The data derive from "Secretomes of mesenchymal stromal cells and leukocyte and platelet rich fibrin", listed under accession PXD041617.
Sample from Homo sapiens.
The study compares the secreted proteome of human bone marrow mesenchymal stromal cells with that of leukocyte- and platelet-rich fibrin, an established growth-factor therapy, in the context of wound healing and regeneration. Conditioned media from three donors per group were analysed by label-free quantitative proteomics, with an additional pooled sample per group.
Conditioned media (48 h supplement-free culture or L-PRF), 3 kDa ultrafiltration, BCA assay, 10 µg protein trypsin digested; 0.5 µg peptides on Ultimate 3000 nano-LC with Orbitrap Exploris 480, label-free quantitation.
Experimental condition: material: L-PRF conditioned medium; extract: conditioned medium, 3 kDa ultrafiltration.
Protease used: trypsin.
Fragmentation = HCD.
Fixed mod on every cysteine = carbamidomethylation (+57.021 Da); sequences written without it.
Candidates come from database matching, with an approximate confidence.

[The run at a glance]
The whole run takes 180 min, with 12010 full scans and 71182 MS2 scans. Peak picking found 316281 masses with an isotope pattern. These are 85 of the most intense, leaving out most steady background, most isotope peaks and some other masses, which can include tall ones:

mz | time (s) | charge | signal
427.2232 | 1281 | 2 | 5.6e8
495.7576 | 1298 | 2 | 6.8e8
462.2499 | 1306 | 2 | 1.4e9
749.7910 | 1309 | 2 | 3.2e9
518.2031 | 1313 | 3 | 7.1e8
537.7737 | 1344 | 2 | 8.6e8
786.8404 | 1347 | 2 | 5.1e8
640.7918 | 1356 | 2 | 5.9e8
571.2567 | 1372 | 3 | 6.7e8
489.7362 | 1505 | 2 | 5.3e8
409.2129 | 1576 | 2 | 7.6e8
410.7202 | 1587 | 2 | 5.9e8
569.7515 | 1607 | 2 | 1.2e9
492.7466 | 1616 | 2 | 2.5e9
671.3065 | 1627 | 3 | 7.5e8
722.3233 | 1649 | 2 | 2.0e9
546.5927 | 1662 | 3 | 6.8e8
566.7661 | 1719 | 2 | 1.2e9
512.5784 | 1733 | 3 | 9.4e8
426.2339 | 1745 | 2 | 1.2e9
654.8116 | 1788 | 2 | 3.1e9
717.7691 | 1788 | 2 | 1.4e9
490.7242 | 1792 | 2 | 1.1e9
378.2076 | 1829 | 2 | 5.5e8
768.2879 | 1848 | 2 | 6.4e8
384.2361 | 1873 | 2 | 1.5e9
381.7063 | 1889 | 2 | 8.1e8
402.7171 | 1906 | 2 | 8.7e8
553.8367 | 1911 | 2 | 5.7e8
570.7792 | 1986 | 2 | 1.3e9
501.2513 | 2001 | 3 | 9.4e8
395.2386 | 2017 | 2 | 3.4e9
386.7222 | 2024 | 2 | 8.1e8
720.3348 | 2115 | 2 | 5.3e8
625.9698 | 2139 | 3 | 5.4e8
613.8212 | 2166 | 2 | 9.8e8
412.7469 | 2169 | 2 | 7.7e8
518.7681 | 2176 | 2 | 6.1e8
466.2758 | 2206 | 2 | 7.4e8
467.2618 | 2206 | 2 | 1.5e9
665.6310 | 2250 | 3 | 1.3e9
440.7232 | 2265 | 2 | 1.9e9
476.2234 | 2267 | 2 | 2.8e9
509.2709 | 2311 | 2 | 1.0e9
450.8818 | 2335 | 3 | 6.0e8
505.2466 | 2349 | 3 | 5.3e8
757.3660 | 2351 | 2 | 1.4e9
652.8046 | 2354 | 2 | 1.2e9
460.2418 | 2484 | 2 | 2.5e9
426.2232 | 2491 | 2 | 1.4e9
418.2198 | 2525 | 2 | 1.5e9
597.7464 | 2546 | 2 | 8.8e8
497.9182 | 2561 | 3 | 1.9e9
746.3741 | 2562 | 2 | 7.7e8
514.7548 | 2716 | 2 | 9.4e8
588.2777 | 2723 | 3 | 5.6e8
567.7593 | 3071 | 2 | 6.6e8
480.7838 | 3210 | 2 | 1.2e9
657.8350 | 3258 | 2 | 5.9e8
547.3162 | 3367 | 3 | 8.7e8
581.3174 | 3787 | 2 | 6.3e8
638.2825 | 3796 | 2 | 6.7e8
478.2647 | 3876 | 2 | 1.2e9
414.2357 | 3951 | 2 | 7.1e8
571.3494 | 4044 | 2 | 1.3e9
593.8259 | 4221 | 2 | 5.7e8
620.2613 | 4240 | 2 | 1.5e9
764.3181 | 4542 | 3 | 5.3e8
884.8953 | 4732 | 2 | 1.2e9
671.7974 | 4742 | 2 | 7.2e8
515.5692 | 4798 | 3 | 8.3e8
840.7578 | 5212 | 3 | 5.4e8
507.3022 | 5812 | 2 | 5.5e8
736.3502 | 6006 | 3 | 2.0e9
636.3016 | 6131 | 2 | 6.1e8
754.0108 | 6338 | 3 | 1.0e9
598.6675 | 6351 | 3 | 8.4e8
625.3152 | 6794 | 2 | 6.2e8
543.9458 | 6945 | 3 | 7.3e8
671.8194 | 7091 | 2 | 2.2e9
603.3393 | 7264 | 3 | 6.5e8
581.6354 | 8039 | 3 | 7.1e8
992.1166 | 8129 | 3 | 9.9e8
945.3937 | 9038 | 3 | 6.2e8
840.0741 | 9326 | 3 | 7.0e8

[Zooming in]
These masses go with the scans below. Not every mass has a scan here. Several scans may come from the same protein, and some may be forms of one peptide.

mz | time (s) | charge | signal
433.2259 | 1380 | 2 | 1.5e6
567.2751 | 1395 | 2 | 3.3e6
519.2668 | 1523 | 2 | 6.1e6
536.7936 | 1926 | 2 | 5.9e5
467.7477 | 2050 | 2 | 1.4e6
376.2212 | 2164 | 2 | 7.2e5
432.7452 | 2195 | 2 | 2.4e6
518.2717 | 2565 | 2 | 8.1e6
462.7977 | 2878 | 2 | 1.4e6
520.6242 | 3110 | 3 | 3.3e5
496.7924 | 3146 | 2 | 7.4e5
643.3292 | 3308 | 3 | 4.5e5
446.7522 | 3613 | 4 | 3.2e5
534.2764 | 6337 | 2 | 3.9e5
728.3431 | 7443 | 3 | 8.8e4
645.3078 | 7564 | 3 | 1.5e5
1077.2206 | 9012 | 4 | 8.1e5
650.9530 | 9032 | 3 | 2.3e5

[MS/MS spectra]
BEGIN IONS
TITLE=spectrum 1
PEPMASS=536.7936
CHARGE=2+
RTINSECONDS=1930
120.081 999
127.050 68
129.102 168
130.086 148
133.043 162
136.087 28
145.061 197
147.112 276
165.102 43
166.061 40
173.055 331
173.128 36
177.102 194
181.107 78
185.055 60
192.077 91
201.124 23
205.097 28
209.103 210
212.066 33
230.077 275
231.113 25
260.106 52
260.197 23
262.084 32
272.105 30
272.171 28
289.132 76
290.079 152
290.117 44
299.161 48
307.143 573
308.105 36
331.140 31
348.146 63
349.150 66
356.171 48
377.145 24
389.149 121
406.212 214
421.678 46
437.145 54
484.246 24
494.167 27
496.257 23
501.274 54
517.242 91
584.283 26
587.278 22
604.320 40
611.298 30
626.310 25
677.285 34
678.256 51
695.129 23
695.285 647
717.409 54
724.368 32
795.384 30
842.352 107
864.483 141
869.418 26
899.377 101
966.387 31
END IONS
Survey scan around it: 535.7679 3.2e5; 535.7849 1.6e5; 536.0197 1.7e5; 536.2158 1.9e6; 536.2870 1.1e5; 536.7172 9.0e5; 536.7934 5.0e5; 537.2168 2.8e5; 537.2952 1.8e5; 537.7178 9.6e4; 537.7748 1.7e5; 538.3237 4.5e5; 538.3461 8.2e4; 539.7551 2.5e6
Match: AHFIDQTLK
Probability correct: 0.99
Fragment annotation: y1 +K at 147.112, y2 +L at 260.197, y6 at 717.409, y7 +F at 864.483, y8^2+ +H at 501.274, b2 +AH at 209.103, b3 +F at 356.171, b5 +ID at 584.283, y1-H2O at 129.102, y1-NH3 at 130.086, b7-H2O at 795.384, a2 at 181.107, imm F at 120.081

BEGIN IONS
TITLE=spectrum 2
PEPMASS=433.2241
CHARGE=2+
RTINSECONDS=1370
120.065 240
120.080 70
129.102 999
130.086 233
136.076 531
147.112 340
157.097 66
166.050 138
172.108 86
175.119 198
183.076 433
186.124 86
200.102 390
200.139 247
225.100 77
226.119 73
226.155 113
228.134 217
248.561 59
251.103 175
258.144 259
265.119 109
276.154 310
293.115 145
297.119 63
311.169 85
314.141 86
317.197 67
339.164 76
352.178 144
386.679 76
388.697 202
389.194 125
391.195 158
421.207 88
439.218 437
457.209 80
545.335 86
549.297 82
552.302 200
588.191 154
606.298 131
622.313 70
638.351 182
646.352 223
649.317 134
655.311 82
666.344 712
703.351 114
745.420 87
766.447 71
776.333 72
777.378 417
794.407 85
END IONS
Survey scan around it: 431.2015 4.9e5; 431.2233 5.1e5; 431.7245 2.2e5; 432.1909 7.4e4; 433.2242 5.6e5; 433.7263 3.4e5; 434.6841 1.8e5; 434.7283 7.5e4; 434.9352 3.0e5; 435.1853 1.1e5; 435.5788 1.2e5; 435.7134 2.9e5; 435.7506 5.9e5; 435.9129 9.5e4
Match: AQNLYEK
Probability correct: 0.99
Fragment annotation: y1 +K at 147.112, y2 +E at 276.154, y3 +Y at 439.218, y4 +L at 552.302, y5 +N at 666.344, y6 +Q at 794.407, b2 +AQ at 200.102, b3 +N at 314.141, y1-H2O at 129.102, y1-NH3 at 130.086, y2-H2O at 258.144, y3-H2O at 421.207, y5-NH3 at 649.317, y6-NH3 at 777.378, y6-H2O^2+ at 388.697, y6-NH3^2+ at 389.194, b2-NH3 at 183.076, b3-NH3 at 297.119, a2 at 172.108, int(NL-CO) at 200.139, int(NL) at 228.134, int(YE-CO) at 265.119, int(YE) at 293.115, int(NLY) at 391.195, imm Y at 136.076

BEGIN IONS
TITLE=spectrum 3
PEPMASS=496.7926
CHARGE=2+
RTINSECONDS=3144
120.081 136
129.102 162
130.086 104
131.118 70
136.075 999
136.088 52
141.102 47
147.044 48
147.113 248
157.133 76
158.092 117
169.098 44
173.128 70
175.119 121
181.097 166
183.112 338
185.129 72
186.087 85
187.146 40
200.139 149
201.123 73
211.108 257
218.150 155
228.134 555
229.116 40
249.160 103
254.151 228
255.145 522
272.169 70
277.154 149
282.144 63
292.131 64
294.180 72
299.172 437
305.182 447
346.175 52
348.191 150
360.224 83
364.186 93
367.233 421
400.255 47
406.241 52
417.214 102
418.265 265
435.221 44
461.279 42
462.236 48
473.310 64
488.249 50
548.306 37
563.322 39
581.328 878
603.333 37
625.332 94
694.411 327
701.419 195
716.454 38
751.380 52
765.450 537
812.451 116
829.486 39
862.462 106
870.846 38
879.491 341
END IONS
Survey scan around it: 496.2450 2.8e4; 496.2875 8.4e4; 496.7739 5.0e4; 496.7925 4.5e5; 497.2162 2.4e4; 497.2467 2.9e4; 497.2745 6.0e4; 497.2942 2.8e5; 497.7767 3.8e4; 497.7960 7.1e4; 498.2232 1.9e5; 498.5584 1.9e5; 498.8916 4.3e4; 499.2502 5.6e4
Match: LNAIYLSAK
Probability correct: 0.99
Fragment annotation: y1 +K at 147.113, y2 +A at 218.150, y3 +S at 305.182, y4 +L at 418.265, y5 +Y at 581.328, y6 +I at 694.411, y7 +A at 765.450, y8 +N at 879.491, b2 +LN at 228.134, b3 +A at 299.172, y1-H2O at 129.102, y1-NH3 at 130.086, y2-NH3 at 201.123, y4-H2O at 400.255, y5-H2O at 563.322, y8-NH3 at 862.462, b2-NH3 at 211.108, b3-NH3 at 282.144, a2 at 200.139, int(AI-CO) at 157.133, int(NA-CO) at 158.092, int(AI) at 185.129, int(NA) at 186.087, int(IY-CO) at 249.160, int(IY) at 277.154, int(YLS-H2O) at 346.175, int(AIY) at 348.191, int(YLS) at 364.186, int(YLSA) at 435.221, int(NAIY) at 462.236, imm Y at 136.075

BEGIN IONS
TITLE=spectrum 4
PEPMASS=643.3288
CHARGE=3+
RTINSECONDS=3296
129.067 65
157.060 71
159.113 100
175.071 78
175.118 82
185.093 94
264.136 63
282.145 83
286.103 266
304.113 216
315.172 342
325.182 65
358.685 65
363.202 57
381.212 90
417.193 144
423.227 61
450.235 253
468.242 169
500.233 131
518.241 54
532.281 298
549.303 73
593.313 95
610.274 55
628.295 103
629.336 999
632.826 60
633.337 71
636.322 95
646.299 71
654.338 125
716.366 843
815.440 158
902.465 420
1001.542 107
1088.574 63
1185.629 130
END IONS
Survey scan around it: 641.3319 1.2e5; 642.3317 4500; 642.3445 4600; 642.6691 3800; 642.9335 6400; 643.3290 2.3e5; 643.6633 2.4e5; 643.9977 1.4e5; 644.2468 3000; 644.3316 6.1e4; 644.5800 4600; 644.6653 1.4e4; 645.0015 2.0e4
Match: unknown

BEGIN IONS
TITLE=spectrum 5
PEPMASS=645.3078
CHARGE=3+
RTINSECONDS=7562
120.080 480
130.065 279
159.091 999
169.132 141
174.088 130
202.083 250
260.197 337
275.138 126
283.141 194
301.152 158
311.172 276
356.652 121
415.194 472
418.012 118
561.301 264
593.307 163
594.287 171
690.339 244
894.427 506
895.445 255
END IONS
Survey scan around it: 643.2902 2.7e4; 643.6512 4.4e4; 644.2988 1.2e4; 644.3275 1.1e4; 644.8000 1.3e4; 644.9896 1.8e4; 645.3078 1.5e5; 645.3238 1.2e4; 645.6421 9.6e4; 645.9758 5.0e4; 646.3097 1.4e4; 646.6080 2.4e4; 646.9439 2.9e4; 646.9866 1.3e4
Match: NSVNPVWNEGFEWDLK
Probability correct: 0.90
Fragment annotation: y2 +LK at 260.197, y4 +WD at 561.301, y5 +E at 690.339, y7 +GF at 894.427, b2 +NS at 202.083, b3 +V at 301.152, b4 +N at 415.194, b3-H2O at 283.141, b6-H2O at 593.307, b6-NH3 at 594.287, a2 at 174.088, int(VNP) at 311.172, imm F at 120.080, imm W at 159.091

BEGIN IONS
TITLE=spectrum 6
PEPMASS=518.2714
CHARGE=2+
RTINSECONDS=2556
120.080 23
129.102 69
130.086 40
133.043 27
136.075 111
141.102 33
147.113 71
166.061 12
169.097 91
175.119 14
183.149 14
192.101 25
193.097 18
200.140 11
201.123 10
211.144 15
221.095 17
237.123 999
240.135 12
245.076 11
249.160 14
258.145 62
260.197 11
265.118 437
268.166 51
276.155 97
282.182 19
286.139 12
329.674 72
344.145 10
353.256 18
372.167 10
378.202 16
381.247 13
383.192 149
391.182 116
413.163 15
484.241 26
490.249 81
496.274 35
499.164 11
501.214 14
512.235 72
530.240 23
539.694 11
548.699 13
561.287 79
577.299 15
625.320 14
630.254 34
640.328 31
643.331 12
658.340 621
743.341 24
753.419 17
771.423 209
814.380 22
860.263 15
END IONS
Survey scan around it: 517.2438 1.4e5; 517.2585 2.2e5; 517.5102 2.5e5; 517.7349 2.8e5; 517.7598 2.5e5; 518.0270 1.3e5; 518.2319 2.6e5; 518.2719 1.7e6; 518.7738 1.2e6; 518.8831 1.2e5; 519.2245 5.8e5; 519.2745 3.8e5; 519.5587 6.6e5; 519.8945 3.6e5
Match: TYLPAVDEK
Probability correct: 0.99
Fragment annotation: y1 +K at 147.113, y2 +E at 276.155, y3 +D at 391.182, y4 +V at 490.249, y5 +A at 561.287, y6 +P at 658.340, y6^2+ at 329.674, y7 +L at 771.423, b2 +TY at 265.118, b3 +L at 378.202, y1-H2O at 129.102, y1-NH3 at 130.086, y2-H2O at 258.145, y6-H2O at 640.328, y7-H2O at 753.419, a2 at 237.123, int(PA-CO) at 141.102, int(PA) at 169.097, int(LP-CO) at 183.149, int(LP) at 211.144, int(DE) at 245.076, int(PAV) at 268.166, int(LPA) at 282.182, int(AVD) at 286.139, int(VDE) at 344.145, int(LPAV) at 381.247, int(PAVD) at 383.192, int(PAVDE) at 512.235, imm Y at 136.075

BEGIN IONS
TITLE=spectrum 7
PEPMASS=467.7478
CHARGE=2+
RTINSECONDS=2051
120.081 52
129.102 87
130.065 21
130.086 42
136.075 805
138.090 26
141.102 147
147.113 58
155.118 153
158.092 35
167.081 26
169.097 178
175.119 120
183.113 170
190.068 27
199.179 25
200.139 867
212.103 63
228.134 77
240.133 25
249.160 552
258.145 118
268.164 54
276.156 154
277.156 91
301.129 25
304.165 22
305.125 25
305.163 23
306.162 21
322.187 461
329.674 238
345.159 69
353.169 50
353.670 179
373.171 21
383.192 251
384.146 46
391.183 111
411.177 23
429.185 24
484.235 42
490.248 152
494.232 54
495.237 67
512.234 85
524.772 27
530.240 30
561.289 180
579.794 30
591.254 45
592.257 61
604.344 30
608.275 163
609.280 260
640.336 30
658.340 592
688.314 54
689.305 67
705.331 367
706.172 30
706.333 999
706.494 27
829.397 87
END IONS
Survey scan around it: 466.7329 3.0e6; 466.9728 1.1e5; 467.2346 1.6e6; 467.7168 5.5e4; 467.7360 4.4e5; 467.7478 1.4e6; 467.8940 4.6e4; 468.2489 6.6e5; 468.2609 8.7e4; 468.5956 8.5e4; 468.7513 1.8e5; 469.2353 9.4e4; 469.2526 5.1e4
Relative to scan 6, this peptide measures about 101.05 Da lighter. The peaks in common include scan 6's y1, y2, y3, y4, y5, y6 and y6^2+. Shifted by that mass: scan 6's b3 to 277.156 (b2 here).
Match: YLPAVDEK
Probability correct: 0.99
Fragment annotation: y1 +K at 147.113, y2 +E at 276.156, y3 +D at 391.183, y4 +V at 490.248, y5 +A at 561.289, y6 +P at 658.340, y6^2+ at 329.674, b2 +YL at 277.156, y1-H2O at 129.102, y1-NH3 at 130.086, y2-H2O at 258.145, y3-H2O at 373.171, y6-H2O at 640.336, a2 at 249.160, int(PAV) at 268.164, int(PAVD) at 383.192, int(PAVDE) at 512.234, imm Y at 136.075

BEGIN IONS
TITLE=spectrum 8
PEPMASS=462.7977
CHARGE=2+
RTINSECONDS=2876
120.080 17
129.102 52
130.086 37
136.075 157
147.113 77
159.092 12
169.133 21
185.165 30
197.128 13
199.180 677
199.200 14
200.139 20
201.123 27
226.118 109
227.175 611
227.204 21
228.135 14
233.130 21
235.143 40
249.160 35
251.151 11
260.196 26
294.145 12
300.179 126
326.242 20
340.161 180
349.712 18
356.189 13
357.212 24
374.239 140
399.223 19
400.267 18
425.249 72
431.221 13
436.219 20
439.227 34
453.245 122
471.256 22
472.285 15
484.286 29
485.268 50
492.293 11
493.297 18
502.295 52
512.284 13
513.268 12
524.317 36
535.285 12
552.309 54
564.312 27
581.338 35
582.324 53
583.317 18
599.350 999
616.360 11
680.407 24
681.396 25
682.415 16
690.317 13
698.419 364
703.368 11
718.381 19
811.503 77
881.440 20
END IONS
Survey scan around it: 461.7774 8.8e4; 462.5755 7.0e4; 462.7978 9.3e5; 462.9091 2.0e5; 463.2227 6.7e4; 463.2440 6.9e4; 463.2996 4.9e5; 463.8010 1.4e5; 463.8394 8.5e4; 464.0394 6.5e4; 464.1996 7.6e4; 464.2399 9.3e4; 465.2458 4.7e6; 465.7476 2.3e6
Match: ILVPQNLK
Probability correct: 0.99
Fragment annotation: y1 +K at 147.113, y2 +L at 260.196, y3 +N at 374.239, y4 +Q at 502.295, y5 +P at 599.350, y5^2+ at 300.179, y6 +V at 698.419, y6^2+ at 349.712, y7 +L at 811.503, b2 +IL at 227.175, b3 +V at 326.242, y1-H2O at 129.102, y1-NH3 at 130.086, y3-NH3 at 357.212, y4-H2O at 484.286, y4-NH3 at 485.268, y5-NH3 at 582.324, y6-NH3 at 681.396, a2 at 199.180, int(VP-CO) at 169.133, int(VP) at 197.128, int(NL-CO) at 200.139, int(PQ) at 226.118, int(NL) at 228.135, int(PQN) at 340.161, int(QNL) at 356.189, int(VPQN) at 439.227, int(PQNL) at 453.245

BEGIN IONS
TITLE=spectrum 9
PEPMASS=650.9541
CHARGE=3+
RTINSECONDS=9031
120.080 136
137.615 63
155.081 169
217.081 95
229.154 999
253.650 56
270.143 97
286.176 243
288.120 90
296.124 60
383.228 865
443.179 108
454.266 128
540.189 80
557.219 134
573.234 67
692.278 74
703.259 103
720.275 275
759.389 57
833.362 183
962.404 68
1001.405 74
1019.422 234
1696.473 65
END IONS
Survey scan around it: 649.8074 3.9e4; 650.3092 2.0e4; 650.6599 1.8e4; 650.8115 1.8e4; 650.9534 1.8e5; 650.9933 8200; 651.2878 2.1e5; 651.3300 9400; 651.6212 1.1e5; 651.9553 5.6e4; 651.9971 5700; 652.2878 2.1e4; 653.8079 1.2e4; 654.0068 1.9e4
Match: NPTDEYLEGMMSEAPGPI
Probability correct: 0.99
Fragment annotation: y2 +PI at 229.154, y3 +G at 286.176, y4 +P at 383.228, y5 +A at 454.266, b5 at 557.219, b6 +Y at 720.275, b7 +L at 833.362, b8 +E at 962.404, b9 +G at 1019.422, b3-NH3 at 296.124, b5-NH3 at 540.189, b6-NH3 at 703.259, int(PG) at 155.081, int(TD) at 217.081, int(SEA) at 288.120, int(PTDE) at 443.179

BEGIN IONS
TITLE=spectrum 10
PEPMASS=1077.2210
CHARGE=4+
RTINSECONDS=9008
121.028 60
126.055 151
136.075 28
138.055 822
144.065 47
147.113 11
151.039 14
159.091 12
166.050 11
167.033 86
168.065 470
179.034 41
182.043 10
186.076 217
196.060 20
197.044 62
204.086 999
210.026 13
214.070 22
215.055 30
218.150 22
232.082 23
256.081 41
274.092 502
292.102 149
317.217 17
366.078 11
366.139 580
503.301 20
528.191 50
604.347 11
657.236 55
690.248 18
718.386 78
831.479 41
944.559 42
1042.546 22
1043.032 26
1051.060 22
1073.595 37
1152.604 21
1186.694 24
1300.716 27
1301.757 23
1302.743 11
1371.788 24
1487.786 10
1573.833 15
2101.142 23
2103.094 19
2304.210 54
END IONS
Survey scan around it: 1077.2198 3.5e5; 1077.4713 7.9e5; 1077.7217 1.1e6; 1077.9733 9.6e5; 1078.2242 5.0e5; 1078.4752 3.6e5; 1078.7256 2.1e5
Match: VLSN(+2204.77)NSDANLELINTWVAK
Probability correct: 0.90
Fragment annotation: y1 +K at 147.113, y2 +A at 218.150, y3 +V at 317.217, y4 +W at 503.301, y5 +T at 604.347, y6 +N at 718.386, y7 +I at 831.479, y8 +L at 944.559, y9 +E at 1073.595, y10 +L at 1186.694, y11 +N at 1300.716, y12 +A at 1371.788, y14 +SD at 1573.833, oxonium HexNAc fragment at 138.055, oxonium HexNAc fragment at 144.065, oxonium HexNAc-2H2O at 168.065, oxonium HexNAc-H2O at 186.076, oxonium HexNAc at 204.086, oxonium NeuAc-H2O at 274.092, oxonium NeuAc at 292.102, oxonium HexHexNAc at 366.139, oxonium Hex2HexNAc at 528.191, oxonium HexHexNAcNeuAc at 657.236, Y0^2+ at 1051.060, Y1^2+ at 1152.604, Y1 at 2304.210, imm W at 159.091

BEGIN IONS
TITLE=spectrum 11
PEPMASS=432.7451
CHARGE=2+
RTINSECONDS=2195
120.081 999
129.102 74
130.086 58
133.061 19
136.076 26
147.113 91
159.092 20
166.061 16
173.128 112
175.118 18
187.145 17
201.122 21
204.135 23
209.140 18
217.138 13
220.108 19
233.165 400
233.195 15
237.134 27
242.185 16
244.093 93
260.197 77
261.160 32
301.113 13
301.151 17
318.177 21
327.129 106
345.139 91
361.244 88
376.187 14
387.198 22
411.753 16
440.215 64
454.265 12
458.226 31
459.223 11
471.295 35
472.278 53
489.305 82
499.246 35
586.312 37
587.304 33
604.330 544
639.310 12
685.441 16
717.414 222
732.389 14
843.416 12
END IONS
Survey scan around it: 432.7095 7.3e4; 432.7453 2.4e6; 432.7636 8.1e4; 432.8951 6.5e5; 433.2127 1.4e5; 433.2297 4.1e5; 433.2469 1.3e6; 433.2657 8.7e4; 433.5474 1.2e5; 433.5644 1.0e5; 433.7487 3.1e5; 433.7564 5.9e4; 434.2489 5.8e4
Compared with scan 1, the neutral mass is about 208.10 Da lighter. Recurring here: scan 1's y1, y2 and y6. Moved by the same mass: that scan's b5 to 376.187 (b3 here).
Match: FIDQTLK
Probability correct: 0.99
Fragment annotation: y1 +K at 147.113, y2 +L at 260.197, y3 +T at 361.244, y4 +Q at 489.305, y5 +D at 604.330, y6 +I at 717.414, b2 +FI at 261.160, b3 +D at 376.187, y1-H2O at 129.102, y1-NH3 at 130.086, y2-H2O at 242.185, y4-H2O at 471.295, y4-NH3 at 472.278, y5-NH3 at 587.304, a2 at 233.165, int(DQ) at 244.093, int(DQT-H2O) at 327.129, int(DQT) at 345.139, int(IDQT) at 458.226, imm F at 120.081

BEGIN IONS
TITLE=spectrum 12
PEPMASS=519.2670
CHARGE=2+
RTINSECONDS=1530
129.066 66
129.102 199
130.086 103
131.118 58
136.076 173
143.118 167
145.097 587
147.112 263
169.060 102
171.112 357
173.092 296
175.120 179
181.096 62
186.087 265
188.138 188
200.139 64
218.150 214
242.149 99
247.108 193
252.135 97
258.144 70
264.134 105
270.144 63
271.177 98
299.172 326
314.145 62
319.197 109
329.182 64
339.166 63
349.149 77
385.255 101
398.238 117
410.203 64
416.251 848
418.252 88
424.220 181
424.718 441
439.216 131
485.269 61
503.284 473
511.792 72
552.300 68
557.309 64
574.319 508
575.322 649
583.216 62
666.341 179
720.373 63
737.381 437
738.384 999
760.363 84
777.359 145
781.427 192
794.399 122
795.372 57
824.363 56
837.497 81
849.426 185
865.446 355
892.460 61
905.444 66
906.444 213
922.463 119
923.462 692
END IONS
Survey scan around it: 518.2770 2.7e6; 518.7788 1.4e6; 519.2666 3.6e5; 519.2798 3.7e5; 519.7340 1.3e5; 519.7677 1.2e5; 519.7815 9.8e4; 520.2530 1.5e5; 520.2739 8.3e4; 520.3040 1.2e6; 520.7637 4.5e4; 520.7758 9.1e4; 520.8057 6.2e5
Compared with scan 2, this peptide measures about 172.09 Da heavier. Recurring here: scan 2's y1, y3, y4, y5 and y6.
Match: TAAQNLYEK
Probability correct: 0.99
Fragment annotation: y1 +K at 147.112, y3 +YE at 439.216, y4 +L at 552.300, y5 +N at 666.341, y6 +Q at 794.399, y7 +A at 865.446, b2 +TA at 173.092, y1-H2O at 129.102, y1-NH3 at 130.086, y2-H2O at 258.144, y7-H2O^2+ at 424.220, a2 at 145.097, int(AQN) at 314.145, imm Y at 136.076
Likely co-fragmented peptide: LGQYASPTAK [z=2] - b2 at 171.112, y2 at 218.150, b3 at 299.172, y3 at 319.197, y4 at 416.251, y6 at 574.319, y7 at 737.381, y9 at 922.463

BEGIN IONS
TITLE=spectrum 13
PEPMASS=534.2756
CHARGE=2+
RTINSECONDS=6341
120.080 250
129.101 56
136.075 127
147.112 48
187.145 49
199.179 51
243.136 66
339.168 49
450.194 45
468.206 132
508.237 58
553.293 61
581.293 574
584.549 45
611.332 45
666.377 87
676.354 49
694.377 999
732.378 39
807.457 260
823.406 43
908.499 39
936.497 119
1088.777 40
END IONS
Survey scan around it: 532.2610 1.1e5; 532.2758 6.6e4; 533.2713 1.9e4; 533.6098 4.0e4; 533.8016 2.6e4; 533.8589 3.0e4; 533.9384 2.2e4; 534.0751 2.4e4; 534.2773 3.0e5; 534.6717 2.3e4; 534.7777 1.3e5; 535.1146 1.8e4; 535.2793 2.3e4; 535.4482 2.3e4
Match: MEILM(+15.99)TVSK
Probability correct: 0.95
Fragment annotation: y1 +K at 147.112, y5 at 581.293, y6 +L at 694.377, y7 +I at 807.457, y8 +E at 936.497, y1-H2O at 129.101

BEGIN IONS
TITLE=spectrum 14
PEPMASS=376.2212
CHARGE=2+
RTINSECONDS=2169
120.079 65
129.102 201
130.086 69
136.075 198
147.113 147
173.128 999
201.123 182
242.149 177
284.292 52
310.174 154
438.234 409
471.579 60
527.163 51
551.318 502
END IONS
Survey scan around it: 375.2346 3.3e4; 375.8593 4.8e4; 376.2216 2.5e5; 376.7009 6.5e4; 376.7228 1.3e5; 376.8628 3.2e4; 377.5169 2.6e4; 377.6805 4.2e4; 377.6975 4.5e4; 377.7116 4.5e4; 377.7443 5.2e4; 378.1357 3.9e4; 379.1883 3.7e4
Match: SLIGAYK
Probability correct: 0.95
Fragment annotation: y1 +K at 147.113, y2 +Y at 310.174, y4 +GA at 438.234, y5 +I at 551.318, b2 +SL at 201.123, y1-H2O at 129.102, y1-NH3 at 130.086, a2 at 173.128, int(IGA) at 242.149, imm Y at 136.075

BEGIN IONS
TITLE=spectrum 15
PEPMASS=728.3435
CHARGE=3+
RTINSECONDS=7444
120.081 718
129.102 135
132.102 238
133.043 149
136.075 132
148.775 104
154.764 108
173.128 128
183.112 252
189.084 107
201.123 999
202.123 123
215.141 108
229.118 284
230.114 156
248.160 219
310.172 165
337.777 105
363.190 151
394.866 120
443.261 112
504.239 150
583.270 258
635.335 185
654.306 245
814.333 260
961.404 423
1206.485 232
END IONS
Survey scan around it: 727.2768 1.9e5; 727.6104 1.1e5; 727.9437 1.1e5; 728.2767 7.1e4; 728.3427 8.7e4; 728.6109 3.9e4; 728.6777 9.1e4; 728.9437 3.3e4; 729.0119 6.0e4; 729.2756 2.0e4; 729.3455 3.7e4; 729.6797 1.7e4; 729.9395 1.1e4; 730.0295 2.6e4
Match: LSSSFIITQNMFCAGYDTK
Probability correct: 0.99
Fragment annotation: y2 +TK at 248.160, y3 +D at 363.190, y5 +GY at 583.270, y6 +A at 654.306, y7 +C at 814.333, y8 +F at 961.404, y10 +NM at 1206.485, b2 +LS at 201.123, b6 at 635.335, y1-H2O at 129.102, b2-H2O at 183.112, b5-H2O at 504.239, a2 at 173.128, int(TQ) at 230.114, imm F at 120.081, imm C(cam) at 133.043, imm Y at 136.075

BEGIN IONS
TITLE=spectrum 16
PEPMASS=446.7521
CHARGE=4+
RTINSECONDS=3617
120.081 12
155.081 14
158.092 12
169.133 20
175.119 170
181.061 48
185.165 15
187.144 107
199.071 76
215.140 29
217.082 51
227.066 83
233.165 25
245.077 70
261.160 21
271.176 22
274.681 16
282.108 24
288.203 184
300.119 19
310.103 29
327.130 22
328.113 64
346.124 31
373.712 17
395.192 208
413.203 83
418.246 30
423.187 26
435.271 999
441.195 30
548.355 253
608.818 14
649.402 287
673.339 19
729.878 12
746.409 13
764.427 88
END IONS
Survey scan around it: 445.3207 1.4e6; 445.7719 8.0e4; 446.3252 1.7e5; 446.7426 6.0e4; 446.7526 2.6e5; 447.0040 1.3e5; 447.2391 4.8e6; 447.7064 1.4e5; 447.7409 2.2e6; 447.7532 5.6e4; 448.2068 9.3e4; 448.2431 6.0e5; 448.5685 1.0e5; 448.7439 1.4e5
Match: EDIESNLLRPTGVALR at M+1
Probability correct: 0.80
Fragment annotation: y1 +R at 175.119, y2 +L at 288.203, y8^2+ at 435.271, y10^2+ +LL at 548.355, b2 +ED at 245.077, y1-NH3 at 158.092, y2-NH3 at 271.176, b2-H2O at 227.066, a2 at 217.082

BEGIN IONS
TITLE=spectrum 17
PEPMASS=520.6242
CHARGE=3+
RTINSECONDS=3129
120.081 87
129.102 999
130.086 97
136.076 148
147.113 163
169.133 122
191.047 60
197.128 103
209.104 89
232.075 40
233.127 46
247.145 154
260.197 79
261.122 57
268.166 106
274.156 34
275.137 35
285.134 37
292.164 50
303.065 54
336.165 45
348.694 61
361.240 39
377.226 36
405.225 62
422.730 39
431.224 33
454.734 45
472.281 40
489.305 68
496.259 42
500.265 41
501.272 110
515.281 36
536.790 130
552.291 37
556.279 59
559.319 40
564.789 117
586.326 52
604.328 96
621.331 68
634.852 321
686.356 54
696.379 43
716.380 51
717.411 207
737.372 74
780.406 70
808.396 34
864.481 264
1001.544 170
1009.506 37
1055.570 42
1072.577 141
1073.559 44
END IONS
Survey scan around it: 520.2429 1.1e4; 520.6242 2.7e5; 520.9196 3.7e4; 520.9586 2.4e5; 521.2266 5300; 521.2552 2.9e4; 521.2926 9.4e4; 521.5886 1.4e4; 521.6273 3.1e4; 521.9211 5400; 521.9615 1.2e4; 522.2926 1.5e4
Compared with scan 1, this peptide measures about 487.28 Da heavier. The peaks in common include scan 1's y1, y2, y6, y7 and y8^2+. Shifted by that mass: scan 1's b2 to 696.379 (b6 here).
Match: KYPVAHFIDQTLK
Probability correct: 0.99
Fragment annotation: y1 +K at 147.113, y2 +L at 260.197, y3 +T at 361.240, y4 +Q at 489.305, y5 +D at 604.328, y6 +I at 717.411, y7 +F at 864.481, y8 +H at 1001.544, y8^2+ at 501.272, y9 +A at 1072.577, y9^2+ at 536.790, y10^2+ +V at 586.326, y11^2+ +P at 634.852, y12^2+ +Y at 716.380, b2 +KY at 292.164, b5 +PVA at 559.319, b6 +H at 696.379, b6^2+ at 348.694, y1-H2O at 129.102, y1-NH3 at 130.086, y4-NH3 at 472.281, b2-H2O at 274.156, b2-NH3 at 275.137, int(PV-CO) at 169.133, int(PV) at 197.128, int(AH) at 209.104, int(YP-CO) at 233.127, int(YP) at 261.122, int(PVA) at 268.166, int(HF) at 285.134, int(PVAH) at 405.225, int(PVAHF) at 552.291, imm F at 120.081, imm Y at 136.076

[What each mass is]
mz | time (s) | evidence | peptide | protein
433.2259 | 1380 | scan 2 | AQNLYEK | APOC2
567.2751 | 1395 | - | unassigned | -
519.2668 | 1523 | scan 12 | TAAQNLYEK | APOC2
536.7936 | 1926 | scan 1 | AHFIDQTLK | SERPING1
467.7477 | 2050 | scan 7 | YLPAVDEK | APOC2
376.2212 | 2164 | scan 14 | SLIGAYK | PCOLCE
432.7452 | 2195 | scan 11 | FIDQTLK | SERPING1
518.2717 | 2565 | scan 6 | TYLPAVDEK | APOC2
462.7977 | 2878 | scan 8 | ILVPQNLK | SERPING1
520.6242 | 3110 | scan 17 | KYPVAHFIDQTLK | SERPING1
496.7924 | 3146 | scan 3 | LNAIYLSAK | SERPING1
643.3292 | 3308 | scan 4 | unassigned | -
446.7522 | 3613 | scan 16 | EDIESNLLRPTGVALR at M+1 (uncertain) | DYSF, if the peptide is right
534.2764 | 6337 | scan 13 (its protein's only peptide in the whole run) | MEILM(+15.99)TVSK | USP12 (rests on one peptide)
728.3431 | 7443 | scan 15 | LSSSFIITQNMFCAGYDTK | F10
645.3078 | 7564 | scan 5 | NSVNPVWNEGFEWDLK | DYSF
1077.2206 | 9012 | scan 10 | VLSN(+2204.77)NSDANLELINTWVAK | SERPING1
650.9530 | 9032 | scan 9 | NPTDEYLEGMMSEAPGPI | MYL9

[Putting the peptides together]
- Scans 1, 3, 8, 10, 11 and 17: 6 peptides of Plasma protease C1 inhibitor (SERPING1, P05155). These scans cover residues 250-268, 290-298, 329-341 and 357-364 of its 500 residues.
- Scans 2, 6, 7 and 12: 4 peptides of Apolipoprotein C-II (APOC2, P02655). These scans cover residues 53-70 of its 101 residues.